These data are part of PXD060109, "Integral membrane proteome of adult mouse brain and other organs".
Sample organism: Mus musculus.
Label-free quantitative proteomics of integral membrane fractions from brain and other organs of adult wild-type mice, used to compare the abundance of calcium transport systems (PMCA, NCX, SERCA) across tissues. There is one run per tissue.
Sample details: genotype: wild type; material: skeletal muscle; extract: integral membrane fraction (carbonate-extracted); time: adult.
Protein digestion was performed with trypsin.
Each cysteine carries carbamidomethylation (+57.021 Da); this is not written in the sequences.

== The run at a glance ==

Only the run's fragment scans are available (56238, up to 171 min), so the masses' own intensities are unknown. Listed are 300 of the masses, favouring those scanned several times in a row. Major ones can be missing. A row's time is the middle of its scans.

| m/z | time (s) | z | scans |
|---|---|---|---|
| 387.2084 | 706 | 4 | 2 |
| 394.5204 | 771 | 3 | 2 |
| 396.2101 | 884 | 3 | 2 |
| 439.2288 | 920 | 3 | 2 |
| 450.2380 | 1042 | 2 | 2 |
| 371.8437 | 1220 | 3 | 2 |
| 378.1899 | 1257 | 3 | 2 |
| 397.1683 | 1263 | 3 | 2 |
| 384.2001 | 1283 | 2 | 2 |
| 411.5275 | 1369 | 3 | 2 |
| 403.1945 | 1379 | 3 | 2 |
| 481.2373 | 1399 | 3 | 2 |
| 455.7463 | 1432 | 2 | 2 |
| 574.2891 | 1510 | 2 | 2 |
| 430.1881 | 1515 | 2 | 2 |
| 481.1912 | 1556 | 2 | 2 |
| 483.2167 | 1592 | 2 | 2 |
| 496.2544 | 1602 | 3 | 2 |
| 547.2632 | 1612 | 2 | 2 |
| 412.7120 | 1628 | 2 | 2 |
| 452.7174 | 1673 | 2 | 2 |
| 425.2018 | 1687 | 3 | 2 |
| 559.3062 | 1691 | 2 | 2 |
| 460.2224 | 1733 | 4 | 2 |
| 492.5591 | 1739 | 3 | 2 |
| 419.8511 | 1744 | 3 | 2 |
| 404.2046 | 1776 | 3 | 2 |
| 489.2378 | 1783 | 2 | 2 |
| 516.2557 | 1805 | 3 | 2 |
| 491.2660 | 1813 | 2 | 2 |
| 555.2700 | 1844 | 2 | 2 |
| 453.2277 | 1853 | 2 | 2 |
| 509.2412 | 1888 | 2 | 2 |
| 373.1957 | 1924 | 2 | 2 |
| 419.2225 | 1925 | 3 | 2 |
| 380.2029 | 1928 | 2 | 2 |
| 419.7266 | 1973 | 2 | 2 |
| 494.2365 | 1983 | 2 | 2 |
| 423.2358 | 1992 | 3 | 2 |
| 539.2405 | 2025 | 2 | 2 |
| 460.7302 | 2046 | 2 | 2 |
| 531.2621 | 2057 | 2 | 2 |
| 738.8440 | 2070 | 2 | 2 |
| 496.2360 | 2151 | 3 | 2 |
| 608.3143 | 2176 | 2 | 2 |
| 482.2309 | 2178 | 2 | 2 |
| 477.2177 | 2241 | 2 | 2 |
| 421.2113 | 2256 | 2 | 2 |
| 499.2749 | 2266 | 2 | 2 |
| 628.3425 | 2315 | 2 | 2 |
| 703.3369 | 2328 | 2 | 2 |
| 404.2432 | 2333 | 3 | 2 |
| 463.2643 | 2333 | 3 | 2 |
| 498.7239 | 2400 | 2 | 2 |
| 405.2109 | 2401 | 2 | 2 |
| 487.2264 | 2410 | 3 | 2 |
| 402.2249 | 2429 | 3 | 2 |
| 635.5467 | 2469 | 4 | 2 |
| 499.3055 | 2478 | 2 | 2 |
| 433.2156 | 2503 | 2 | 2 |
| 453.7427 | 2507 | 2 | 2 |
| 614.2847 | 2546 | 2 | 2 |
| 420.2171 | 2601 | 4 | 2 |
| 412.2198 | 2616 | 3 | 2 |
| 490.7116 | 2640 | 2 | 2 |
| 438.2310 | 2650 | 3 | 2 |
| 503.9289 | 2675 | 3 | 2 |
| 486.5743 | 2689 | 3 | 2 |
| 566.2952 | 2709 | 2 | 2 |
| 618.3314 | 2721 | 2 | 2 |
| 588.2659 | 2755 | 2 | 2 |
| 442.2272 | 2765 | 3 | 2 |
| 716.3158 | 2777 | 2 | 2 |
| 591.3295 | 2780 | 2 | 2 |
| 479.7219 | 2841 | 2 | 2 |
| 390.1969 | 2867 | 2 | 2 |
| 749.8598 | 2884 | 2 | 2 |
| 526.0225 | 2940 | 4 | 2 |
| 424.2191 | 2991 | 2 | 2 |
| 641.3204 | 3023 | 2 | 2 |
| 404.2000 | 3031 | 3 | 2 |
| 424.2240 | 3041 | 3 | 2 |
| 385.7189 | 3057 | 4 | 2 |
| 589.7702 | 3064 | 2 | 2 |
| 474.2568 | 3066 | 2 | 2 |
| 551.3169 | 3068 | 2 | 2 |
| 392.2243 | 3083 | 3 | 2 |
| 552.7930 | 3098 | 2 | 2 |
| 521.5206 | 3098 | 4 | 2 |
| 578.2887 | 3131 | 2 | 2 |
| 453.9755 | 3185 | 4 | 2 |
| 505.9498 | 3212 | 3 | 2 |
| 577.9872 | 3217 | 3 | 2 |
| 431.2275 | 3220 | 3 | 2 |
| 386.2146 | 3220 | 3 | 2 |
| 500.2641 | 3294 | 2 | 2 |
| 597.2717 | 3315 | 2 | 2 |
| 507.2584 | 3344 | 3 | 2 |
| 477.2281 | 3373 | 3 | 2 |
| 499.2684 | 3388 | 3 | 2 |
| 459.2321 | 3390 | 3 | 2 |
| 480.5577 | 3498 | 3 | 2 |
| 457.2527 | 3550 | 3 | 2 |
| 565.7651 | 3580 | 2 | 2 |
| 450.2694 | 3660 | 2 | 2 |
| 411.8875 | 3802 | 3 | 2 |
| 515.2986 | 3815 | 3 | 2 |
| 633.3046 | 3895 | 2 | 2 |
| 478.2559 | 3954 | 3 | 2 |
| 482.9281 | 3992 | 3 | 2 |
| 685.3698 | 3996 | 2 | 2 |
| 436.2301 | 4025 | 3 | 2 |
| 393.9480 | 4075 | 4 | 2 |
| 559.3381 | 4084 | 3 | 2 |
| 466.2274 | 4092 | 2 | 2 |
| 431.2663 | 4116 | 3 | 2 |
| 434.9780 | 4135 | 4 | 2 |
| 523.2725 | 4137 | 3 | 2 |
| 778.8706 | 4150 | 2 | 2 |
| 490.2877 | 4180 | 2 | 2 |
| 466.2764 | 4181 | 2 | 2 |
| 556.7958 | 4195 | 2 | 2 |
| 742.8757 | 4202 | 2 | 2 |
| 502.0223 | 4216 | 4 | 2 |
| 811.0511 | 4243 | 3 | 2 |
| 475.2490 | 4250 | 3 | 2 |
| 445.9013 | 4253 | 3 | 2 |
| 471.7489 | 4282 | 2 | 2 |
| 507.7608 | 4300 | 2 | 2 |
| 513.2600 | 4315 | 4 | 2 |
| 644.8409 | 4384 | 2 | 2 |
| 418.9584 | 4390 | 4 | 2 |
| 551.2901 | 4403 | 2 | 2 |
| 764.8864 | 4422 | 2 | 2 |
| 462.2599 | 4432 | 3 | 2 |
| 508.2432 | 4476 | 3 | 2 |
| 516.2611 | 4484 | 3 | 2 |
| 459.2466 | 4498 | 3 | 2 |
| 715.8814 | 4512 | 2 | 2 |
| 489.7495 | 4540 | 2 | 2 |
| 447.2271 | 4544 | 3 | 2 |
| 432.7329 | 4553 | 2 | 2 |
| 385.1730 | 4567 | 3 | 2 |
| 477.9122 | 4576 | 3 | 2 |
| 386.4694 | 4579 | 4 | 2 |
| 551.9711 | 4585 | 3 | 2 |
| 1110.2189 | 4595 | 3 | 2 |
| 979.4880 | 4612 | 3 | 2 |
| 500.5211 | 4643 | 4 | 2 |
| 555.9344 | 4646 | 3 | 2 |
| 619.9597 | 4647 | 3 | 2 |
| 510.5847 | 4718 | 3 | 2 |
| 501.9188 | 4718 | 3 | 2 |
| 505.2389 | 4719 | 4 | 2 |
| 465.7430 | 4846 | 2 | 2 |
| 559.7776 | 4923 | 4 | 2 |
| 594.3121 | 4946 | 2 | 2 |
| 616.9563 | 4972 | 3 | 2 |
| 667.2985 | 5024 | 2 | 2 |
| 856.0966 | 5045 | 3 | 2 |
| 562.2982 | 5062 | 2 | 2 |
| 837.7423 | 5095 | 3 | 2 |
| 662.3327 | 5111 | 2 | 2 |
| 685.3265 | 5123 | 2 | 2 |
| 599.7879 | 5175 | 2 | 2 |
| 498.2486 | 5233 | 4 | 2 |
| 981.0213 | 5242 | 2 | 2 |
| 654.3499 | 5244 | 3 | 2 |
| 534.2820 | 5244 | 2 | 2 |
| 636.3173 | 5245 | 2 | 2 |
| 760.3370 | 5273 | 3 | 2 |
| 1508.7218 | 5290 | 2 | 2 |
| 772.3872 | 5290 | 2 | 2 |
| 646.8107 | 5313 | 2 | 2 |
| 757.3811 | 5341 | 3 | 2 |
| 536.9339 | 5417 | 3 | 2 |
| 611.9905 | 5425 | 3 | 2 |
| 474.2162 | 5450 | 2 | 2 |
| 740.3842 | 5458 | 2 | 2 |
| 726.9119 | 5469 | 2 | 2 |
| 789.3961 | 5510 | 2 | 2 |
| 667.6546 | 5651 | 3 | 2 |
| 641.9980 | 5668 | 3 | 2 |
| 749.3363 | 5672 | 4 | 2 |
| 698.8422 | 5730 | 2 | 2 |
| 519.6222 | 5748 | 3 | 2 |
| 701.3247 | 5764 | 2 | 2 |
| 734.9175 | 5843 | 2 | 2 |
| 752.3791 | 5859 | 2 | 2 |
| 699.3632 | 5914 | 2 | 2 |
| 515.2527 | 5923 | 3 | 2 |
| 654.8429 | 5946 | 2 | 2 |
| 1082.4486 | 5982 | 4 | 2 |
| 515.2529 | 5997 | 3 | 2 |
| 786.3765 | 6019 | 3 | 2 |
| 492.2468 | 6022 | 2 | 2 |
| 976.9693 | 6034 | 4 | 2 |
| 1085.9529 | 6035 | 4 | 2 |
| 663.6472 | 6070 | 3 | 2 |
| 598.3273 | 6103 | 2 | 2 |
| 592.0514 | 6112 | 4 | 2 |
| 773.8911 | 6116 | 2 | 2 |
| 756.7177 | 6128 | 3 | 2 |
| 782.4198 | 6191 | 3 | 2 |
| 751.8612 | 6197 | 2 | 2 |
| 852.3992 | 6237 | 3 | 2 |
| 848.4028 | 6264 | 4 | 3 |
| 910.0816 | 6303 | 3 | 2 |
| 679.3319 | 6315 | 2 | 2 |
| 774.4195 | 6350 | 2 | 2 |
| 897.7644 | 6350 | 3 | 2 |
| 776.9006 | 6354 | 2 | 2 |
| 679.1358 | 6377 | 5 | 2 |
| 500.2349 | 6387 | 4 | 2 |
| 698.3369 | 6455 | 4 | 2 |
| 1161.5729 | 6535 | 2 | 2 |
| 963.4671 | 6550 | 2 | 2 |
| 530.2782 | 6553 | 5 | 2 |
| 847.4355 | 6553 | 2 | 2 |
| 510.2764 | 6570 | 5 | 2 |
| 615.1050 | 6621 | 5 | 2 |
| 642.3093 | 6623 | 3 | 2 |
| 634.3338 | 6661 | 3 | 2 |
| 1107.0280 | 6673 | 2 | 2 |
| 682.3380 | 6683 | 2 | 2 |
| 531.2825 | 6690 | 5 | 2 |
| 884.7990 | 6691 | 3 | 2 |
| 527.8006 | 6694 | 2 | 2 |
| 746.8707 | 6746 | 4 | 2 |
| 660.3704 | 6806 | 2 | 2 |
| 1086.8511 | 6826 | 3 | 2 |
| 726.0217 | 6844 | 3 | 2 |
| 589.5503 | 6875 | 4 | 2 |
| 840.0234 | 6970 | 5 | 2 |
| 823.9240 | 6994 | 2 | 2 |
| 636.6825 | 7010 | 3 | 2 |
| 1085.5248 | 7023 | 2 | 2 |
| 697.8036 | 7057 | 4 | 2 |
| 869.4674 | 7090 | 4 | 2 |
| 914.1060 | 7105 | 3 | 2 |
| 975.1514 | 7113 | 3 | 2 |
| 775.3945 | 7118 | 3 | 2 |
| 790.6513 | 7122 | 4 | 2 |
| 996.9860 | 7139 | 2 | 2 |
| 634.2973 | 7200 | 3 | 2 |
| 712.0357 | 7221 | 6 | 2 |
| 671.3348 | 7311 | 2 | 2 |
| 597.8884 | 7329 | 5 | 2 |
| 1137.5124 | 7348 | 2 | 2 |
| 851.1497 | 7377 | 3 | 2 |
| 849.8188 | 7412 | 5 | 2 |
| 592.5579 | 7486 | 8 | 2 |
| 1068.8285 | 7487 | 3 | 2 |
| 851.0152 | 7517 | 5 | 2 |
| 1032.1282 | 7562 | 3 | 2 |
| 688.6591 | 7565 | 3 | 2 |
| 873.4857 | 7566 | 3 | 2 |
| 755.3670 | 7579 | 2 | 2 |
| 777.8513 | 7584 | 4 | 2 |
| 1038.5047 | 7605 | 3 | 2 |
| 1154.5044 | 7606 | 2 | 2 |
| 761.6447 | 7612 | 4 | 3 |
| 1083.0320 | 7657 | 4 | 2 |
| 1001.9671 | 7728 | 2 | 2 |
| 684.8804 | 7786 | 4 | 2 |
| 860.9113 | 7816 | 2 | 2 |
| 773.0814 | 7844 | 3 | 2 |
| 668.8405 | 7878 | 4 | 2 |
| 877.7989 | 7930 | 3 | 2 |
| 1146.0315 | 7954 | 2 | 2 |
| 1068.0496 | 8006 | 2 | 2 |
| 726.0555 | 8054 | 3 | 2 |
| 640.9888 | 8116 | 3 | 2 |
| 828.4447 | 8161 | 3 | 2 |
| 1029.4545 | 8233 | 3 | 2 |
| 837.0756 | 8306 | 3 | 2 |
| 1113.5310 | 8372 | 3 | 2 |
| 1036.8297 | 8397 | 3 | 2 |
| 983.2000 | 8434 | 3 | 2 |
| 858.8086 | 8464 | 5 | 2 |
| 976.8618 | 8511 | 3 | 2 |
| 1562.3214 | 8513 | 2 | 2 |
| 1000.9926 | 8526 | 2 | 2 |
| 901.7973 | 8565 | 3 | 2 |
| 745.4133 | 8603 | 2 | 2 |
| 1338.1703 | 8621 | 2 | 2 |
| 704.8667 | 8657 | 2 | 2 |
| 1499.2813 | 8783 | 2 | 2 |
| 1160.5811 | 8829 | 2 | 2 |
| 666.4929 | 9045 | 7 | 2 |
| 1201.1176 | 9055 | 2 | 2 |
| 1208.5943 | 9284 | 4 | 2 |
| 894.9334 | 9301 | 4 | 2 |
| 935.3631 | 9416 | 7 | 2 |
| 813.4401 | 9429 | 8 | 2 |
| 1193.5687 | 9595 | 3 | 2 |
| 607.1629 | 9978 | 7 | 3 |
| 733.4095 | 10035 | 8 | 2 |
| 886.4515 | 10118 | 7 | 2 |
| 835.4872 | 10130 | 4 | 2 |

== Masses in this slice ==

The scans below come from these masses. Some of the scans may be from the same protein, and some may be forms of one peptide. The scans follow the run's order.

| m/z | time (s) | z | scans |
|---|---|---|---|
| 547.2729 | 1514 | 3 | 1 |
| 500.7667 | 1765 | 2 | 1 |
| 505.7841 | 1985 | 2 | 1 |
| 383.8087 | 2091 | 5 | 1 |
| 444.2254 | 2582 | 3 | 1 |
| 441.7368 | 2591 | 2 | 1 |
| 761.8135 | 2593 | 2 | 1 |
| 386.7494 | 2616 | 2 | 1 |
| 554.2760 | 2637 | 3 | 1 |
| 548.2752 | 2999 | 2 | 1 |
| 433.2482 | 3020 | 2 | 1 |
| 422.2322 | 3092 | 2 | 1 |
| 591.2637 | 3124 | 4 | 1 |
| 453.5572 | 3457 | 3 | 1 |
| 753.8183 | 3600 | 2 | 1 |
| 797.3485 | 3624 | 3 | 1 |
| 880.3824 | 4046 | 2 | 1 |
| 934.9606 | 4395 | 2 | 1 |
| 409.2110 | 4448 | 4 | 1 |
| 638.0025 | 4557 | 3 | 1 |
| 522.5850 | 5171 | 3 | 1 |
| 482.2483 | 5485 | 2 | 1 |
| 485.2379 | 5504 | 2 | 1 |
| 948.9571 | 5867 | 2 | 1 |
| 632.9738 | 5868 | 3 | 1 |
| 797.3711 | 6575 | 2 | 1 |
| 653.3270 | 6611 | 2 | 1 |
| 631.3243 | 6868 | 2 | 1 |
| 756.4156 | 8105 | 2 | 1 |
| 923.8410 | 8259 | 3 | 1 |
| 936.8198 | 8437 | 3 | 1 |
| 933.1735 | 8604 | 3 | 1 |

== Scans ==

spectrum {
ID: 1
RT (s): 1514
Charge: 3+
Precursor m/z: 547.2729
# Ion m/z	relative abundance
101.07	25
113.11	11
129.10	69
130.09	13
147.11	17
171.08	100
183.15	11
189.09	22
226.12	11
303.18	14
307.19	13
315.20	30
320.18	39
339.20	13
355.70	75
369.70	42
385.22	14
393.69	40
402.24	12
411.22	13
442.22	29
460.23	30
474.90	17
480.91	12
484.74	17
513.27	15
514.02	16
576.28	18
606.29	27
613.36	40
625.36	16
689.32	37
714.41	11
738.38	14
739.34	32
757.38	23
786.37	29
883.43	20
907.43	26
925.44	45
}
Sequence: KASGPSTQPPPSSDGAR
Conf.: 90%
Peak assignments:
393.69	y8++
689.32	y7
786.37	y8
442.22	y9++
101.07	immonium Q
757.38	b8
883.43	y9
303.18	y3

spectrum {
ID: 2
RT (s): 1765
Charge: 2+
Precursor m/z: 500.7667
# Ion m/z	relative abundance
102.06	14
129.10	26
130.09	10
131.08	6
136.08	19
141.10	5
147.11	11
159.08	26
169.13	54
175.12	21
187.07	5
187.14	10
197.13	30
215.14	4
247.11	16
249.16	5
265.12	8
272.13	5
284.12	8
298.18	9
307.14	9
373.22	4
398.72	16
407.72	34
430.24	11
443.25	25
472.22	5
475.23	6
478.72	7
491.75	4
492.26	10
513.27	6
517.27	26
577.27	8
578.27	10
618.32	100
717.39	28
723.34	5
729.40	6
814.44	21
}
Sequence: DRNNVLNR
Conf.: 90%
Peak assignments:
443.25	y7++
175.12	y1
492.26	precursor-NH3++
729.40	y6
272.13	b2
Likely co-fragmented peptide: DAPVTSGPTR, 2+, precursor 500.76. Ions: b2 187.07, b3 284.12, y3 373.22, y4 430.24, y5 517.27, y6 618.32, y7 717.39, y8 814.44

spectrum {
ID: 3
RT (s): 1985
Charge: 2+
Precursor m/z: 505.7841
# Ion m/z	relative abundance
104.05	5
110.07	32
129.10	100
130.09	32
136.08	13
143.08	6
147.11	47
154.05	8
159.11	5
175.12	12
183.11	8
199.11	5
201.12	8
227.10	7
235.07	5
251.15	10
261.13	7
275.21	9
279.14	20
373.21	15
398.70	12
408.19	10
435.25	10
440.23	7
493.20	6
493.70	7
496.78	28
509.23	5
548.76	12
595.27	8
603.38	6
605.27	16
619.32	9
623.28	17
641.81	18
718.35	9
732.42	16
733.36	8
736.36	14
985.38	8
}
Sequence: (fo)-IHETNLKK
Conf.: 90%
Peak assignments:
129.10	y1-H2O
147.11	y1
110.07	immonium H
130.09	y1-NH3
496.78	precursor-H2O++
279.14	b2
623.28	b5
732.42	y6
605.27	b5-H2O
736.36	b6
408.19	b3
251.15	a2
435.25	y7++
275.21	y2
718.35	b6-H2O
261.13	b2-H2O
603.38	y5
509.23	b4

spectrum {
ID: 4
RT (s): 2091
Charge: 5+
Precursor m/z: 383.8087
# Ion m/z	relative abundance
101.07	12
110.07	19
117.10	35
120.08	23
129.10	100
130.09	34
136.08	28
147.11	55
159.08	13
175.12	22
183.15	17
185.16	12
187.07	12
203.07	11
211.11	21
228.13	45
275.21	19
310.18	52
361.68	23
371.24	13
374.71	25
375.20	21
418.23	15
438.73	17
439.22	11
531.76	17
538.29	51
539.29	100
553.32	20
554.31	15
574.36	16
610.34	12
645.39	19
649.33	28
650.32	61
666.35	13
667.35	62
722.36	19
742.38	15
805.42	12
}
Sequence: KGQHAAEIQPLAQSHATK
Conf.: 60%
Peak assignments:
129.10	y1-H2O
147.11	y1
130.09	y1-NH3
361.68	b7++
110.07	immonium H
722.36	b7
742.38	y7
418.23	b8++
101.07	immonium Q

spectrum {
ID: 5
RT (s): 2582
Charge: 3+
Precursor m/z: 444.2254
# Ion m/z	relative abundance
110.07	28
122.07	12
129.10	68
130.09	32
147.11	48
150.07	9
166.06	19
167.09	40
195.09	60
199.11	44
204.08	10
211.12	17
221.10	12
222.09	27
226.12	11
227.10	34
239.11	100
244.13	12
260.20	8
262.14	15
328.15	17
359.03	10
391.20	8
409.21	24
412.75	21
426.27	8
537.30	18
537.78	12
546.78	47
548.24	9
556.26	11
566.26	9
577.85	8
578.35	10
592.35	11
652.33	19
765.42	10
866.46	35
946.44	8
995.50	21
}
Sequence: THPETLDKFDK
Conf.: 99%
Peak assignments:
239.11	b2
129.10	y1-H2O
147.11	y1
546.78	y9++
199.11	internal PE-CO
866.46	y7
227.10	internal PE
130.09	y1-NH3
110.07	immonium H
409.21	y3
995.50	y8
652.33	y5
537.30	y4
211.12	a2
328.15	internal PET
262.14	y2
221.10	b2-H2O
244.13	y2-H2O
537.78	y9-H2O++
556.26	internal PETLD
765.42	y6
566.26	b5
548.24	b5-H2O
391.20	y3-H2O

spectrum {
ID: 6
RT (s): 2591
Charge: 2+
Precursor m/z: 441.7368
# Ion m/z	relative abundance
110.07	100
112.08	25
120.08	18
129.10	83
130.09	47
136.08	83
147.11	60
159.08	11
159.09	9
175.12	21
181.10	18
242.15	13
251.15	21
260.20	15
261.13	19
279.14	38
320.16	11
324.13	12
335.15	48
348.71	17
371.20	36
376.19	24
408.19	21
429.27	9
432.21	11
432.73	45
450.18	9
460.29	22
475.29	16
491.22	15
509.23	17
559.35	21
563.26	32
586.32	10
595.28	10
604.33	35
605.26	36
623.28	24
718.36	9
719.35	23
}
Compared with scan 3, the neutral mass is about 128.09 Da lighter. The peaks in common include that scan's b2, b3, b4, b5 and y1. Moved by the same mass, divided by the ion's charge: scan 3's y5 to 475.29 (y4 here), y6 to 604.33 (y5 here), y7++ to 371.20 (y6++ here).
Sequence: (fo)-IHETNLK
Conf.: 90%
Peak assignments:
110.07	immonium H
129.10	y1-H2O
147.11	y1
130.09	y1-NH3
432.73	precursor-H2O++
279.14	b2
371.20	y6++
605.26	b5-H2O
604.33	y5
623.28	b5
408.19	b3
251.15	a2
261.13	b2-H2O
509.23	b4
475.29	y4
491.22	b4-H2O
260.20	y2
586.32	y5-H2O
595.28	a5

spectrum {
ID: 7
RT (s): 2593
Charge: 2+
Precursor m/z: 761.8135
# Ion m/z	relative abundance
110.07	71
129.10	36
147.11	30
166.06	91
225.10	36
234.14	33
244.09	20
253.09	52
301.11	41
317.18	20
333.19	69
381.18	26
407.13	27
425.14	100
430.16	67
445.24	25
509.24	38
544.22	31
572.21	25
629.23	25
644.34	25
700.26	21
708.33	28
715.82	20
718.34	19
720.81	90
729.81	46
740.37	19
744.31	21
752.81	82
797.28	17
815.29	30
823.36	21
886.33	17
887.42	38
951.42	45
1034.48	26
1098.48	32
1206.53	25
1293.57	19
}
Sequence: (fo)-HSGDFGADAQGAM(ox)SK
Conf.: 80%
Next best: HS(fo)GDFGADAQGAM(ox)SK (5%)
These differ only in where the modification sits.
Peak assignments under the best match:
425.14	b4
166.06	b1
752.81	precursor-H2O++
110.07	immonium H
253.09	b2
729.81	precursor-CH4SO++
951.42	y10
509.24	y5
887.42	y10-CH4SO
225.10	a2
129.10	y1-H2O
234.14	y2
1098.48	y11
544.22	a5
147.11	y1
815.29	b8
708.33	y7
407.13	b4-H2O
1034.48	y11-CH4SO
381.18	y3
644.34	y7-CH4SO
1206.53	y13-CH4SO
572.21	b5
629.23	b6
823.36	y8
700.26	b7
317.18	y3-CH4SO
244.09	internal GAD
1293.57	y14-CH4SO
797.28	b8-H2O
886.33	b9

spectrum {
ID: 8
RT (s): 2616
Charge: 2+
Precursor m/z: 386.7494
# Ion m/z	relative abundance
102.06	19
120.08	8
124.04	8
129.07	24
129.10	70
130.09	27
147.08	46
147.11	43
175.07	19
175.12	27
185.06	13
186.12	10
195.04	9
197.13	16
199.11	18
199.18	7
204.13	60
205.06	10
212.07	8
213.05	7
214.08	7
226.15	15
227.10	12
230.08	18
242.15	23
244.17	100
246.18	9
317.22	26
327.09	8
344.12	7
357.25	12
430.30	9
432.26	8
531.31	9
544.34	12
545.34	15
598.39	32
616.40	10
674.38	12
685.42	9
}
Sequence: (fo)-KGVITVK
Conf.: 50%
Next best: K(fo)GVITVK (25%)
These differ only in where the modification sits.
Peak assignments under the best match:
129.10	a1
147.11	y1
598.39	y6-H2O
130.09	y1-NH3
186.12	a2
616.40	y6
246.18	y2

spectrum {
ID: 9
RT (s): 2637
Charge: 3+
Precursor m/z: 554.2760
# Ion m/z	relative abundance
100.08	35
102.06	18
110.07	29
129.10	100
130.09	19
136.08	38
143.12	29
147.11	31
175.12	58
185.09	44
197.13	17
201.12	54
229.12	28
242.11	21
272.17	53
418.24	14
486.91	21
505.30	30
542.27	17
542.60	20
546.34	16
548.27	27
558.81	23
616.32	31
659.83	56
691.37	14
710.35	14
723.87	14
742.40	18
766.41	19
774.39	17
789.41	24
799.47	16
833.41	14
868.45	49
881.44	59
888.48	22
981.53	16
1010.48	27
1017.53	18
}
Sequence: (fo)-VGGTSDVEVNEKKDR
Conf.: 85%
Peak assignments:
175.12	y1
659.83	y11++
185.09	b2
100.08	a1
616.32	y10++
548.27	precursor-H2O+++
789.41	y6
558.81	y9++
888.48	y7
242.11	b3
1017.53	y8
102.06	immonium E
546.34	y4
418.24	y3
710.35	y12++

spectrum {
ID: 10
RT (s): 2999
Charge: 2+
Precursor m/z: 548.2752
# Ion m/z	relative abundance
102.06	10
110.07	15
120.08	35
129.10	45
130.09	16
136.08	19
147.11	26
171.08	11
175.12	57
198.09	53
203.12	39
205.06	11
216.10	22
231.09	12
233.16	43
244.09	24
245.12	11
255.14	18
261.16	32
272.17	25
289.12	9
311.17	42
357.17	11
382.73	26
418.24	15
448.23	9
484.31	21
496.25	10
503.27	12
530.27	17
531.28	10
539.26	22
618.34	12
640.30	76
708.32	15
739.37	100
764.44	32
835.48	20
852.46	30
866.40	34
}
Sequence: (fo)-NTIVTSYNR
Conf.: 70%
Next best: NT(fo)IVTSYNR (15%)
These differ only in where the modification sits.
Peak assignments under the best match:
739.37	y6
640.30	y5
175.12	y1
852.46	y7
244.09	b2
539.26	y4
216.10	a2
136.08	immonium Y
357.17	b3

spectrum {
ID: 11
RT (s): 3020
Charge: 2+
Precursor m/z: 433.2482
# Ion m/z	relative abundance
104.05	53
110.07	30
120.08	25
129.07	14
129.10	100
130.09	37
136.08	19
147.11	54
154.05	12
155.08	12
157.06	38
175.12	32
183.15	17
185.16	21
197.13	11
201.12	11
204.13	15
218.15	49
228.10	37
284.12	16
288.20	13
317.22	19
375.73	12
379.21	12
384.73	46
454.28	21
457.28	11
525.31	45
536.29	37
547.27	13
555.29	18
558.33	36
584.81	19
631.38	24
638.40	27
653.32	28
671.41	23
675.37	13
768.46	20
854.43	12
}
Sequence: (fo)-QALAHGLK
Conf.: 85%
Peak assignments:
129.10	y1-H2O
147.11	y1
525.31	y5
157.06	b1
228.10	b2
130.09	y1-NH3
110.07	immonium H
638.40	y6
454.28	y4
317.22	y3
129.07	a1
379.21	internal LAHG

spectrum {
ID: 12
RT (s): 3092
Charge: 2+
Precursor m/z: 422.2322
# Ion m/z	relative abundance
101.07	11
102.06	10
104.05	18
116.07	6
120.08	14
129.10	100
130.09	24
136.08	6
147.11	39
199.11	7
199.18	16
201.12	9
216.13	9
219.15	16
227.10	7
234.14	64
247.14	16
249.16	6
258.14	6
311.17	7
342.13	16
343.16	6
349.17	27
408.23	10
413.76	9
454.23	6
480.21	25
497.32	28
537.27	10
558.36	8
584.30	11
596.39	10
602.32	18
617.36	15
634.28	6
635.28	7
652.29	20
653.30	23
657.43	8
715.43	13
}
Sequence: unassigned

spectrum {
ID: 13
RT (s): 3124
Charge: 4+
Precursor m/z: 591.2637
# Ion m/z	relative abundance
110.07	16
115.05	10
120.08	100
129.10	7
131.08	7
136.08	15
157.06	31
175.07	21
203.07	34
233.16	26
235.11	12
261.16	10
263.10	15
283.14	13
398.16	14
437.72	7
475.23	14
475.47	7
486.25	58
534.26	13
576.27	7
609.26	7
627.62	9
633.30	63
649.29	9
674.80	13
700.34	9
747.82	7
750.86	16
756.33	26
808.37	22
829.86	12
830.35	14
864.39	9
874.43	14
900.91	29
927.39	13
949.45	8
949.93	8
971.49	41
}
Sequence: SDFDPGQDTYQHPPKDSSGQR
Conf.: 99%
Peak assignments:
120.08	immonium F
633.30	y17+++
486.25	y9++
971.49	y9
203.07	b2
900.91	y16++
808.37	y14++
175.07	a2
750.86	y13++
110.07	immonium H
136.08	immonium Y
263.10	internal DF
398.16	internal DPGQ
874.43	y8
283.14	internal PGQ
534.26	y5
235.11	internal DF-CO
700.34	y12++
649.29	y6
949.45	y17++
437.72	y8++

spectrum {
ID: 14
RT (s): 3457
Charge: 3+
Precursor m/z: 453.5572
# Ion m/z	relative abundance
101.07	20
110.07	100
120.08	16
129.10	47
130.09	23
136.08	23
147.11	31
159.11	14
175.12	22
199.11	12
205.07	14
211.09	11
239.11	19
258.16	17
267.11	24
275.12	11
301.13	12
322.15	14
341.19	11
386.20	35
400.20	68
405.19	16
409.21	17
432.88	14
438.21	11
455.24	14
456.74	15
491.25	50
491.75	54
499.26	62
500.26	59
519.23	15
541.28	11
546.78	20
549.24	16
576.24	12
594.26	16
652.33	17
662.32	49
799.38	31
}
Against scan 5, the neutral mass is about 28.00 Da heavier. Shared peaks include that scan's y1, y3, y5 and y9++. Shifted by that mass: that scan's b2 to 267.11.
Sequence: (fo)-THPETLDKFDK
Conf.: 75%
Next best: T(fo)HPETLDKFDK (10%)
These differ only in where the modification sits.
Peak assignments under the best match:
110.07	immonium H
129.10	y1-H2O
147.11	y1
267.11	b2
130.09	y1-NH3
546.78	y9++
239.11	a2
652.33	y5
409.21	y3
120.08	immonium F
576.24	b5-H2O

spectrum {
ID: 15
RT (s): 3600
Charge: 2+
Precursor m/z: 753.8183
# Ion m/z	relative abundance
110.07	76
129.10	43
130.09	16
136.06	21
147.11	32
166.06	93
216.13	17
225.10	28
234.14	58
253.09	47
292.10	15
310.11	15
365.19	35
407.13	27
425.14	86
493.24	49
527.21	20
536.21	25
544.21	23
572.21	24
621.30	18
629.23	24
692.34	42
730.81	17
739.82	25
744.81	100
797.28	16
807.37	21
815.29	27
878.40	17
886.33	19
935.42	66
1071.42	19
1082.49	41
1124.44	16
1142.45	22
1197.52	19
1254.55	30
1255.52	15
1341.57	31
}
Sequence: (fo)-HSGDFGADAQGAMSK
Conf.: 90%
Peak assignments:
744.81	precursor-H2O++
166.06	b1
425.14	b4
110.07	immonium H
935.42	y10
234.14	y2
493.24	y5
253.09	b2
129.10	y1-H2O
692.34	y7
1082.49	y11
365.19	y3
147.11	y1
1341.57	y14
1254.55	y13
225.10	a2
815.29	b8
407.13	b4-H2O
536.21	b11++
572.21	b5
629.23	b6
544.21	a5
1142.45	b12
807.37	y8
527.21	b11-H2O++
1071.42	b11
1197.52	y12
886.33	b9
621.30	y6
216.13	y2-H2O
878.40	y9
1124.44	b12-H2O
130.09	y1-NH3
797.28	b8-H2O
292.10	b3-H2O
310.11	b3

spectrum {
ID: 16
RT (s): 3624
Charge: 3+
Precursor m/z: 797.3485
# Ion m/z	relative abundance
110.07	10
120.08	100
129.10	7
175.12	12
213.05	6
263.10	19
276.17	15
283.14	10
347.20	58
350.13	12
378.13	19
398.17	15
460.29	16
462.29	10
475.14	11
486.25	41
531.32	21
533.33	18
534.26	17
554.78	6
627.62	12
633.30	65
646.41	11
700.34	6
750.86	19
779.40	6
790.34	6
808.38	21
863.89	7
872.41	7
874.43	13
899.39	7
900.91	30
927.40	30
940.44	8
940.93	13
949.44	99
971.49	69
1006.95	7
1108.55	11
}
Relative to scan 13, this peptide measures about 28.00 Da heavier. The peaks in common include scan 13's y8, y9, y9++, y12++, y13++, y14++, y16++ and y17++.
Sequence: (fo)-SDFDPGQDTYQHPPKDSSGQR
Conf.: 75%
Next best: S(fo)DFDPGQDTYQHPPKDSSGQR (10%)
These differ only in where the modification sits.
Peak assignments under the best match:
120.08	immonium F
949.44	y17++
971.49	y9
486.25	y9++
900.91	y16++
808.38	y14++
750.86	y13++
263.10	internal DF
378.13	b3
534.26	y5
398.17	internal DPGQ
940.93	y17-NH3++
874.43	y8
350.13	a3
175.12	y1
475.14	b4-H2O
1108.55	y10
283.14	internal PGQ
110.07	immonium H
940.44	y17-H2O++
872.41	y15++
863.89	y15-NH3++
1006.95	y18++
554.78	y10++
700.34	y12++
213.05	b2-H2O

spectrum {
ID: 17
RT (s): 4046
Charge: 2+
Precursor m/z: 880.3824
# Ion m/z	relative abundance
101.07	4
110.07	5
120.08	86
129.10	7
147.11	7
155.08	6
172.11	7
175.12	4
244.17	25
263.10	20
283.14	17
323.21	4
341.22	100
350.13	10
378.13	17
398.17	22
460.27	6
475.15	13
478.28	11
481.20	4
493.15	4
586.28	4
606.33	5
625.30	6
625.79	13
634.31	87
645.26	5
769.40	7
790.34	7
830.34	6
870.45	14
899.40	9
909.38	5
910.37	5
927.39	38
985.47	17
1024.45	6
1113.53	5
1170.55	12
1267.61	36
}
Sequence: (fo)-SDFDPGQDTYQHPPK
Conf.: 65%
Next best: S(fo)DFDPGQDTYQHPPK (20%)
These differ only in where the modification sits.
Peak assignments under the best match:
341.22	y3
634.31	y11++
120.08	immonium F
1267.61	y11
244.17	y2
398.17	internal DPGQ
263.10	internal DF
283.14	internal PGQ
378.13	b3
985.47	y8
870.45	y7
625.79	y11-NH3++
475.15	b4-H2O
1170.55	y10
478.28	y4
350.13	a3
147.11	y1
769.40	y6
129.10	y1-H2O
155.08	internal PG
625.30	y11-H2O++
460.27	y4-H2O
110.07	immonium H
1113.53	y9
606.33	y5
493.15	b4
101.07	immonium Q
323.21	y3-H2O

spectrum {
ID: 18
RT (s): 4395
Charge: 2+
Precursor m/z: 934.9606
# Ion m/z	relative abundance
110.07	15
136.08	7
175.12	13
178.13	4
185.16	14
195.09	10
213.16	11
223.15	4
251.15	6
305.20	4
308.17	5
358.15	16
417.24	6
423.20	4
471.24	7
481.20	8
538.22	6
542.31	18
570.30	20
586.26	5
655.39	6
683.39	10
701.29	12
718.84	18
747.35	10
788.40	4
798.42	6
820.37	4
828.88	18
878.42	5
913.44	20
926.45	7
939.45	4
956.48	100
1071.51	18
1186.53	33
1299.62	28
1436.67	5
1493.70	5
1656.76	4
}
Sequence: IVYGHLDDPANQEIER
Conf.: 99%
Peak assignments:
956.48	y8
1186.53	y10
1299.62	y11
570.30	b5
913.44	b8
828.88	y14++
718.84	y12++
1071.51	y9
542.31	a5
358.15	internal YGH
110.07	immonium H
185.16	a2
175.12	y1
213.16	b2
195.09	internal GH
683.39	b6
747.35	y13++
481.20	internal HLDD
471.24	internal YGHL
136.08	immonium Y
926.45	precursor-NH3++
798.42	b7
417.24	y3
251.15	internal HL
655.39	a6
878.42	y15++
1493.70	y13
308.17	internal GHL
1436.67	y12
223.15	internal HL-CO
1656.76	y14
788.40	y6
820.37	y14-NH3++
423.20	internal GHLD
939.45	y8-NH3

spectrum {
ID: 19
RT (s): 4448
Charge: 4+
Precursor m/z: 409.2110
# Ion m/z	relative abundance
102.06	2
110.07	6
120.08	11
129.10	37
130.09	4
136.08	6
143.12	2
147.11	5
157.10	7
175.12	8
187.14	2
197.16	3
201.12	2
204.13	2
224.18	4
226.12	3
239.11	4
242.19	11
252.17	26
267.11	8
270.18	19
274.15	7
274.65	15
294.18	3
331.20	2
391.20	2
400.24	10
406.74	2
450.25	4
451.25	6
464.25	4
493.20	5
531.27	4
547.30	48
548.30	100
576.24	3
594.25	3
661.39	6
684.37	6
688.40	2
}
Sequence: (fo)-THPETLDKFDKFK
Conf.: 70%
Peak assignments:
129.10	y1-H2O
120.08	immonium F
267.11	b2
110.07	immonium H
684.37	y5
493.20	b4
147.11	y1
130.09	y1-NH3
464.25	y7++
239.11	a2
294.18	y2
576.24	b5-H2O
594.25	b5
406.74	y6++
102.06	a1

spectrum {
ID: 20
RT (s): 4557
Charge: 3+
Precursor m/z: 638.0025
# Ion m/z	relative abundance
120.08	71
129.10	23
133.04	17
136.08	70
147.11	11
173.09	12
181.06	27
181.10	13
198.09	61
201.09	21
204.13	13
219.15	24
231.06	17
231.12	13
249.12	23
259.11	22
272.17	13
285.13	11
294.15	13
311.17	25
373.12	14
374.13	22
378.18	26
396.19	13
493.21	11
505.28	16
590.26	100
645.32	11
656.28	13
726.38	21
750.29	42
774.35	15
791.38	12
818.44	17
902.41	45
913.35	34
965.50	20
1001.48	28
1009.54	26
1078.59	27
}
Sequence: AEFLSLNQPPKGTQEPR
Conf.: 90%
Peak assignments:
120.08	immonium F
1009.54	y9
726.38	y13++
201.09	b2
505.28	y9++
272.17	y2
173.09	a2
Likely co-fragmented peptide: FVFHNEQVYCPDCAK, 3+, precursor 638.61. Ions: y1 147.11, y3 378.18, y4 493.21, y5 590.26, b5 645.32, y6 750.29, b6 774.35, b7 902.41, y7 913.35, b8 1001.48

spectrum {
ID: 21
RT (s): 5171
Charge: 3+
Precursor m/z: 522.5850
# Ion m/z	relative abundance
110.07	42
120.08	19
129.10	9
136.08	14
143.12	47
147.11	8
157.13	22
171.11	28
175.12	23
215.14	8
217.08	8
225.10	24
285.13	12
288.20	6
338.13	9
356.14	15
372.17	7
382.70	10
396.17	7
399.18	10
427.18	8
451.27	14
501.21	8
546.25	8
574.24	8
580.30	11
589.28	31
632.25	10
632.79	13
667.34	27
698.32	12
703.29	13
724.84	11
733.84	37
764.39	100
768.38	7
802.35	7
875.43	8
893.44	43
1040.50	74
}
Sequence: VAMSHFEPSEYIR
Conf.: 99%
Peak assignments:
764.39	y6
1040.50	y8
143.12	a2
893.44	y7
110.07	immonium H
733.84	y12++
589.28	y9++
171.11	b2
667.34	y5
225.10	internal SH
175.12	y1
120.08	immonium F
356.14	internal MSH
136.08	immonium Y
451.27	y3
632.79	y10++
698.32	y11++
285.13	internal HF
724.84	y12-H2O++
580.30	y4
382.70	y6++
338.13	internal MSH-H2O
875.43	y7-H2O
427.18	internal AMSH
217.08	internal SE
501.21	internal SHFE
372.17	internal SHF
802.35	b7
288.20	y2

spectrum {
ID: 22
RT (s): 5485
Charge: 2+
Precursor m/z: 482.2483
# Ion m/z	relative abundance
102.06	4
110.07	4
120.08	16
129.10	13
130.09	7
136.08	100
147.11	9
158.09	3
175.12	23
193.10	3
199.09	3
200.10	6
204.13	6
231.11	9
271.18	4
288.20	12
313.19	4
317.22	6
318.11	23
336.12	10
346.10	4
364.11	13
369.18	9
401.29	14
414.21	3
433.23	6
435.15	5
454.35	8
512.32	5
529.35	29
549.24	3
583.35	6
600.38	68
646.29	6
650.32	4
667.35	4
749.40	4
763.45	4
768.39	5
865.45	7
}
Sequence: (fo)-DGYAQILR
Conf.: 90%
Peak assignments:
136.08	immonium Y
600.38	y5
529.35	y4
175.12	y1
401.29	y3
364.11	b3
288.20	y2
336.12	a3
583.35	y5-NH3
200.10	internal AQ
435.15	b4
512.32	y4-NH3
271.18	y2-NH3
763.45	y6
313.19	internal AQI
346.10	b3-H2O
158.09	y1-NH3

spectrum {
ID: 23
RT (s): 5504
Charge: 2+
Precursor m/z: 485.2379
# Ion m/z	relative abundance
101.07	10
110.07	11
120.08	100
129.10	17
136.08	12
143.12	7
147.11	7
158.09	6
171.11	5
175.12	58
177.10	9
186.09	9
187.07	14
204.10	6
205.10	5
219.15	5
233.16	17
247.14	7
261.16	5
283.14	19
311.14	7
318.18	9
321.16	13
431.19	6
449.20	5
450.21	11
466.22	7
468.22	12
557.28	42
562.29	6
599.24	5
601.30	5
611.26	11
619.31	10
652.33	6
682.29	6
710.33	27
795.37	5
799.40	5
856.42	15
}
Sequence: (fo)-YKELGFQG
Conf.: 70%
Peak assignments:
120.08	immonium F
187.07	y2-NH3
136.08	immonium Y
101.07	immonium Q
619.31	b5
318.18	internal LGF
186.09	y2-H2O
204.10	y2
562.29	b4
431.19	b3-H2O
449.20	b3
601.30	b5-H2O

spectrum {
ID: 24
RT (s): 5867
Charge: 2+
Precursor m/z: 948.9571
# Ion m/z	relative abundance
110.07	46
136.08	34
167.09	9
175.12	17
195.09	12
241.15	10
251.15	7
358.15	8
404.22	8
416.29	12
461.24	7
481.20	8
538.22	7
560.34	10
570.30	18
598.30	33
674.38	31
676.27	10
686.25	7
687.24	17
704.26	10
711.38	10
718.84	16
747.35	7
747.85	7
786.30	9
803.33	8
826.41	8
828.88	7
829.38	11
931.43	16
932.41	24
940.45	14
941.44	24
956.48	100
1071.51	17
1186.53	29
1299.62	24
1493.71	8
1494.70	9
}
Against scan 18, the neutral mass is about 27.99 Da heavier. The peaks in common include that scan's y8, y9, y10, y11, y12++, y13, y13++ and y14++. Shifted by that mass: scan 18's b2 to 241.15, b5 to 598.30, b6 to 711.38, b7 to 826.41, b8 to 941.44.
Sequence: (fo)-IVYGHLDDPANQEIER
Conf.: 80%
Peak assignments:
956.48	y8
110.07	immonium H
136.08	immonium Y
598.30	b5
1186.53	y10
1299.62	y11
941.44	b8
570.30	a5
175.12	y1
1071.51	y9
718.84	y12++
940.45	precursor-NH3++
195.09	internal GH
829.38	y14++ 13C
241.15	b2
711.38	b6
167.09	internal GH-CO
1494.70	y13 13C
481.20	internal HLDD
404.22	b3
358.15	internal YGH
1493.71	y13
826.41	b7
828.88	y14++
747.85	y13++ 13C
251.15	internal HL
461.24	b4
747.35	y13++

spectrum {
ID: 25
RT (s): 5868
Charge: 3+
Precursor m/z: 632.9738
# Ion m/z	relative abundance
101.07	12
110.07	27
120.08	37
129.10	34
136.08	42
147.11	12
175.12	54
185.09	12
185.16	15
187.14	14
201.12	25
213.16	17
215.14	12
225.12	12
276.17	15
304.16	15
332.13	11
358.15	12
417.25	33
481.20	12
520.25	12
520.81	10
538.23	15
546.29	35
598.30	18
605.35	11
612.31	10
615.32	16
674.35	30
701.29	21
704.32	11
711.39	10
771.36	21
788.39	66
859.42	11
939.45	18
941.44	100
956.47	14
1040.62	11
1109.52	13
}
Relative to scan 18, this peptide measures about 27.99 Da heavier. Shared peaks include that scan's y1, y3, y6 and y8. Shifted by that mass: scan 18's b5 to 598.30, b8 to 941.44.
Sequence: (fo)-IVYGHLDDPANQEIER
Conf.: 75%
Peak assignments:
941.44	b8
788.39	y6
175.12	y1
136.08	immonium Y
546.29	y4
417.25	y3
674.35	y5
110.07	immonium H
771.36	y6-NH3
598.30	b5
939.45	y8-NH3
213.16	a2
304.16	y2
956.47	y8
1109.52	b10
481.20	internal HLDD
358.15	internal YGH
101.07	immonium Q
859.42	y7

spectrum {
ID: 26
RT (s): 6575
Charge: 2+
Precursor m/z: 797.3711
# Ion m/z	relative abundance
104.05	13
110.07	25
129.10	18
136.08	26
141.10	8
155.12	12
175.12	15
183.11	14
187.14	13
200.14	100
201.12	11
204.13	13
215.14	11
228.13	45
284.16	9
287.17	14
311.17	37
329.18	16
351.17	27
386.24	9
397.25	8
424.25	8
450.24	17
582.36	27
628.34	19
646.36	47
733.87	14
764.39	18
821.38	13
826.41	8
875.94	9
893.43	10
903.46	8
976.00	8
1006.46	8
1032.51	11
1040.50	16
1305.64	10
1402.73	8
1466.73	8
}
Sequence: (fo)-VAMSHFEPSEYIR
Conf.: 25%
Next best: VAMS(fo)HFEPSEYIR (10%)
These differ only in where the modification sits.
Peak assignments under the best match:
136.08	immonium Y
110.07	immonium H
764.39	y6
1040.50	y8
175.12	y1
104.05	immonium M
893.43	y7

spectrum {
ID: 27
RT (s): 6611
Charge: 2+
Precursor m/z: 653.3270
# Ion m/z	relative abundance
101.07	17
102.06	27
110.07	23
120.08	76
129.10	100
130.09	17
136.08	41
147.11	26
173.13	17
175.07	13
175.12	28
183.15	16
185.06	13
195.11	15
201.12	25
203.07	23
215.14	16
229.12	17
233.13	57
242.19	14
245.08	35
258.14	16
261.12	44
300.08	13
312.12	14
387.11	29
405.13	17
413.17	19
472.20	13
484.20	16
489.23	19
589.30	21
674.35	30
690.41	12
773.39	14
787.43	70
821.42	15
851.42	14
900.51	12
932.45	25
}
Sequence: no reliable match

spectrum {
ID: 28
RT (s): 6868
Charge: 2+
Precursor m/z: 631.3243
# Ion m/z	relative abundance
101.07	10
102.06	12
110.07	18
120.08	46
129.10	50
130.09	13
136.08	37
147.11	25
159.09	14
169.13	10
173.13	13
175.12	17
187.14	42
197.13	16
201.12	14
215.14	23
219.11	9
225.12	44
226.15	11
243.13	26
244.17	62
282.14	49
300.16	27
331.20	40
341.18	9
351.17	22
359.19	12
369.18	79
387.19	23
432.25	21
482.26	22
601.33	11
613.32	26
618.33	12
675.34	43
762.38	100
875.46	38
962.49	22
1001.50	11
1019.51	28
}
Sequence: (fo)-LTGSLSGWTSPK
Conf.: 85%
Peak assignments:
762.38	y7
369.18	b4-H2O
244.17	y2
129.10	y1-H2O
282.14	b3-H2O
225.12	b2-H2O
675.34	y6
331.20	y3
875.46	y8
1019.51	y10
300.16	b3
243.13	b2
147.11	y1
387.19	b4
215.14	a2
482.26	b5-H2O
962.49	y9
432.25	y4
201.12	internal SL
159.09	immonium W
173.13	internal SL-CO
130.09	y1-NH3
618.33	y5
359.19	a4
226.15	y2-H2O
1001.50	y10-H2O

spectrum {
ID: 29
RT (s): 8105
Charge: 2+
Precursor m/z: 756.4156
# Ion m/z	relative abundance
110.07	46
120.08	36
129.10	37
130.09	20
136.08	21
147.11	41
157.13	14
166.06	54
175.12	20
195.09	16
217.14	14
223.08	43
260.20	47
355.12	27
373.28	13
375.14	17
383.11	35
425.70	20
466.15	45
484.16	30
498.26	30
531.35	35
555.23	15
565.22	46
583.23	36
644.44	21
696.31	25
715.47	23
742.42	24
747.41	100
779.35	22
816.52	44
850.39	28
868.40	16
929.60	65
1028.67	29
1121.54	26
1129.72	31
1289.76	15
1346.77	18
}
Sequence: (fo)-HGCTVLTALGTILK
Conf.: 90%
Peak assignments:
747.41	precursor-H2O++
929.60	y9
166.06	b1
260.20	y2
565.22	b5-H2O
110.07	immonium H
466.15	b4-H2O
816.52	y8
223.08	b2
147.11	y1
129.10	y1-H2O
583.23	b5
383.11	b3
531.35	y5
1129.72	y11
484.16	b4
1028.67	y10
850.39	b8-H2O
355.12	a3
1121.54	b11-H2O
696.31	b6
715.47	y7
779.35	b7-H2O
644.44	y6
130.09	y1-NH3
425.70	b8-H2O++
1346.77	y13
195.09	a2
868.40	b8
1289.76	y12
555.23	a5
373.28	y3

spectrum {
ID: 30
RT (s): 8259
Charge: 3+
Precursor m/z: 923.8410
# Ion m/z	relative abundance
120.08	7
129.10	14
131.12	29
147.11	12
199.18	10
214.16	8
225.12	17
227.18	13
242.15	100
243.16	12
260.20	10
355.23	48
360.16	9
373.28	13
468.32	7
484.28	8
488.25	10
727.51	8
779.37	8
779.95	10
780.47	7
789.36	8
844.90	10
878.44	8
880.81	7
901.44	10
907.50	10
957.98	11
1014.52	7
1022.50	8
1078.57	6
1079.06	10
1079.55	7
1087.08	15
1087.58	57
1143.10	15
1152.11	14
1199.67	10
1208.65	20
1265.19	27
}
Sequence: LQLLEPFDKWDGKDLEDLQILIK
Conf.: 99%
Peak assignments:
242.15	b2
355.23	b3
225.12	b2-NH3
1087.08	y18++
1143.10	y19-NH3++
129.10	y1-H2O
227.18	internal LL
373.28	y3
147.11	y1
907.50	y15++
199.18	internal LL-CO
488.25	internal PFDK
260.20	y2
360.16	internal PFD
214.16	a2
789.36	internal PFDKWD
484.28	internal QLLE
727.51	y6
468.32	b4
120.08	immonium F

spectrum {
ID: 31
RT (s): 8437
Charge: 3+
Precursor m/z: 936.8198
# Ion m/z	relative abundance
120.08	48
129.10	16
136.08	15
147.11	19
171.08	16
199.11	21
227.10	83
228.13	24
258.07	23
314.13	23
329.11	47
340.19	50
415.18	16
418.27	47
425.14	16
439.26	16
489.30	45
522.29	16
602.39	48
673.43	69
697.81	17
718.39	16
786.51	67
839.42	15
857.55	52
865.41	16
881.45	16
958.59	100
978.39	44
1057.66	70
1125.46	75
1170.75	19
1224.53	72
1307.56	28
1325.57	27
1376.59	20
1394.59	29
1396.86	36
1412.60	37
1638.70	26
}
Sequence: (fo)-NDANPETHAFVTSPEIVTALAIAGTLK
Conf.: 35%
Peak assignments:
958.59	y10
227.10	internal PE
1125.46	b10
1224.53	b11
1057.66	y11
673.43	y7
786.51	y8
857.55	y9
340.19	internal PEI
120.08	immonium F
602.39	y6
329.11	b3
418.27	y4
489.30	y5
978.39	b9
1412.60	b13
1394.59	b13-H2O
1307.56	b12-H2O
1325.57	b12
1638.70	b15
258.07	b2
314.13	internal SPE
199.11	internal PE-CO
147.11	y1
1170.75	y12
697.81	b13-H2O++
425.14	b4-H2O
129.10	y1-H2O
415.18	internal TSPE
439.26	internal PEIV

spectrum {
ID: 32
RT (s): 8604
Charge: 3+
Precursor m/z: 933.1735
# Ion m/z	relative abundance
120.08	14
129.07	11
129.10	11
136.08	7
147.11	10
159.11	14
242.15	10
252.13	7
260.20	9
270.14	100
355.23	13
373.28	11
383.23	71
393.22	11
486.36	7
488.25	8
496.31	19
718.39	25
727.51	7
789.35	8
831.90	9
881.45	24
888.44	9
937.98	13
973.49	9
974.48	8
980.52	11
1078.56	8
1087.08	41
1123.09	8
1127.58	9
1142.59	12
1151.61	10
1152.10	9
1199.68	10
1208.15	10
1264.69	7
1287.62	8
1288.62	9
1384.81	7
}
Against scan 30, this peptide measures about 28.00 Da heavier. Shared peaks include scan 30's y1, y2, y3, y6 and y18++. Shifted by that mass: that scan's b2 to 270.14, b3 to 383.23, b4 to 496.31.
Sequence: (fo)-LQLLEPFDKWDGKDLEDLQILIK
Conf.: 85%
Peak assignments:
270.14	b2
383.23	b3
1087.08	y18++
496.31	b4
120.08	immonium F
355.23	a3
1142.59	y19-H2O++
373.28	y3
129.10	y1-H2O
1199.68	y10
147.11	y1
1208.15	y20++
242.15	a2
1151.61	y19++
260.20	y2
789.35	internal PFDKWD
1078.56	y18-NH3++
488.25	internal PFDK
486.36	y4
1384.81	y12
727.51	y6
252.13	b2-H2O
1264.69	y21++

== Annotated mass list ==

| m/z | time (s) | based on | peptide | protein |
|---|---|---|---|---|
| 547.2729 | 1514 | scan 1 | KASGPSTQPPPSSDGAR | Plpp7 |
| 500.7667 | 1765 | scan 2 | DRNNVLNR | Plpp7 |
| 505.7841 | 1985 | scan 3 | (fo)-IHETNLKK | Aco2 |
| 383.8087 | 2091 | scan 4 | KGQHAAEIQPLAQSHATK (uncertain) | Mb, if the peptide is right |
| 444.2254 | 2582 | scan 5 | THPETLDKFDK | Mb |
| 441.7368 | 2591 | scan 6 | (fo)-IHETNLK | Aco2 |
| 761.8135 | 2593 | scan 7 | (fo)-HSGDFGADAQGAM(ox)SK (site uncertain) | Mb |
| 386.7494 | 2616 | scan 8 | (fo)-KGVITVK (uncertain) | Hspd1, if the peptide is right |
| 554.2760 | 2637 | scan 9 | (fo)-VGGTSDVEVNEKKDR | Hspd1 |
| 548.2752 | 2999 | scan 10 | (fo)-NTIVTSYNR (site uncertain) | Aco2 |
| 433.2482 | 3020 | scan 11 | (fo)-QALAHGLK | Aco2 |
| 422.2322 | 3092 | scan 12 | unknown | - |
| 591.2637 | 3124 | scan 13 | SDFDPGQDTYQHPPKDSSGQR | Aco2 |
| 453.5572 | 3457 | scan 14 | (fo)-THPETLDKFDK (site uncertain) | Mb |
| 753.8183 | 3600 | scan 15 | (fo)-HSGDFGADAQGAMSK | Mb |
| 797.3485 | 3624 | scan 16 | (fo)-SDFDPGQDTYQHPPKDSSGQR (site uncertain) | Aco2 |
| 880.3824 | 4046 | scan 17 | (fo)-SDFDPGQDTYQHPPK (site uncertain) | Aco2 |
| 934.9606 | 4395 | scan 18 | IVYGHLDDPANQEIER | Aco2 |
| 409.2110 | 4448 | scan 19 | (fo)-THPETLDKFDKFK (uncertain) | Mb, if the peptide is right |
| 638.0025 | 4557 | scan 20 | AEFLSLNQPPKGTQEPR | Plpp7 |
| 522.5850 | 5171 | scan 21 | VAMSHFEPSEYIR | Aco2 |
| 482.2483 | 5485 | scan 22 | (fo)-DGYAQILR | Aco2 |
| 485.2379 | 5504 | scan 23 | (fo)-YKELGFQG (uncertain) | Mb, if the peptide is right |
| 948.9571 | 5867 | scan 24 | (fo)-IVYGHLDDPANQEIER (uncertain) | Aco2, if the peptide is right |
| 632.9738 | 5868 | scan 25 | (fo)-IVYGHLDDPANQEIER (uncertain) | Aco2, if the peptide is right |
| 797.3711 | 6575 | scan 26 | (fo)-VAMSHFEPSEYIR (only a guess) | Aco2, if the peptide is right |
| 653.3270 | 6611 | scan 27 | unknown | - |
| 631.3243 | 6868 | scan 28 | (fo)-LTGSLSGWTSPK | Aco2 |
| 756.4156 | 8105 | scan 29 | (fo)-HGCTVLTALGTILK | Mb |
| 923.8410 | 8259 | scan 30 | LQLLEPFDKWDGKDLEDLQILIK | Aco2 |
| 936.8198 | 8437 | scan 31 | (fo)-NDANPETHAFVTSPEIVTALAIAGTLK (only a guess) | Aco2, if the peptide is right |
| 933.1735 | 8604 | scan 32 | (fo)-LQLLEPFDKWDGKDLEDLQILIK | Aco2 |

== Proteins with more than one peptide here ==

- Scans 1, 2 and 20: 3 peptides of Inactive phospholipid phosphatase 7 (Plpp7, Q91WB2). These scans cover residues 12-36 and 41-57 of its 271 residues.
- Scans 3, 6, 10, 11, 13, 16, 17, 18, 21, 22, 28, 30 and 32: 11 peptides of Aconitate hydratase, mitochondrial (Aco2, Q99KI0). These scans cover residues 32-44, 69-84, 234-245, 402-409, 430-437, 466-474, 535-555, 565-587 and 694-701 of its 780 residues. Scans 24, 25, 26 and 31 may belong here too.
- Scans 5, 7, 14, 15 and 29: 3 peptides of Myoglobin (Mb, P04247). These scans cover residues 36-46, 65-78 and 120-134 of its 154 residues. Scans 4, 19 and 23 may belong here too.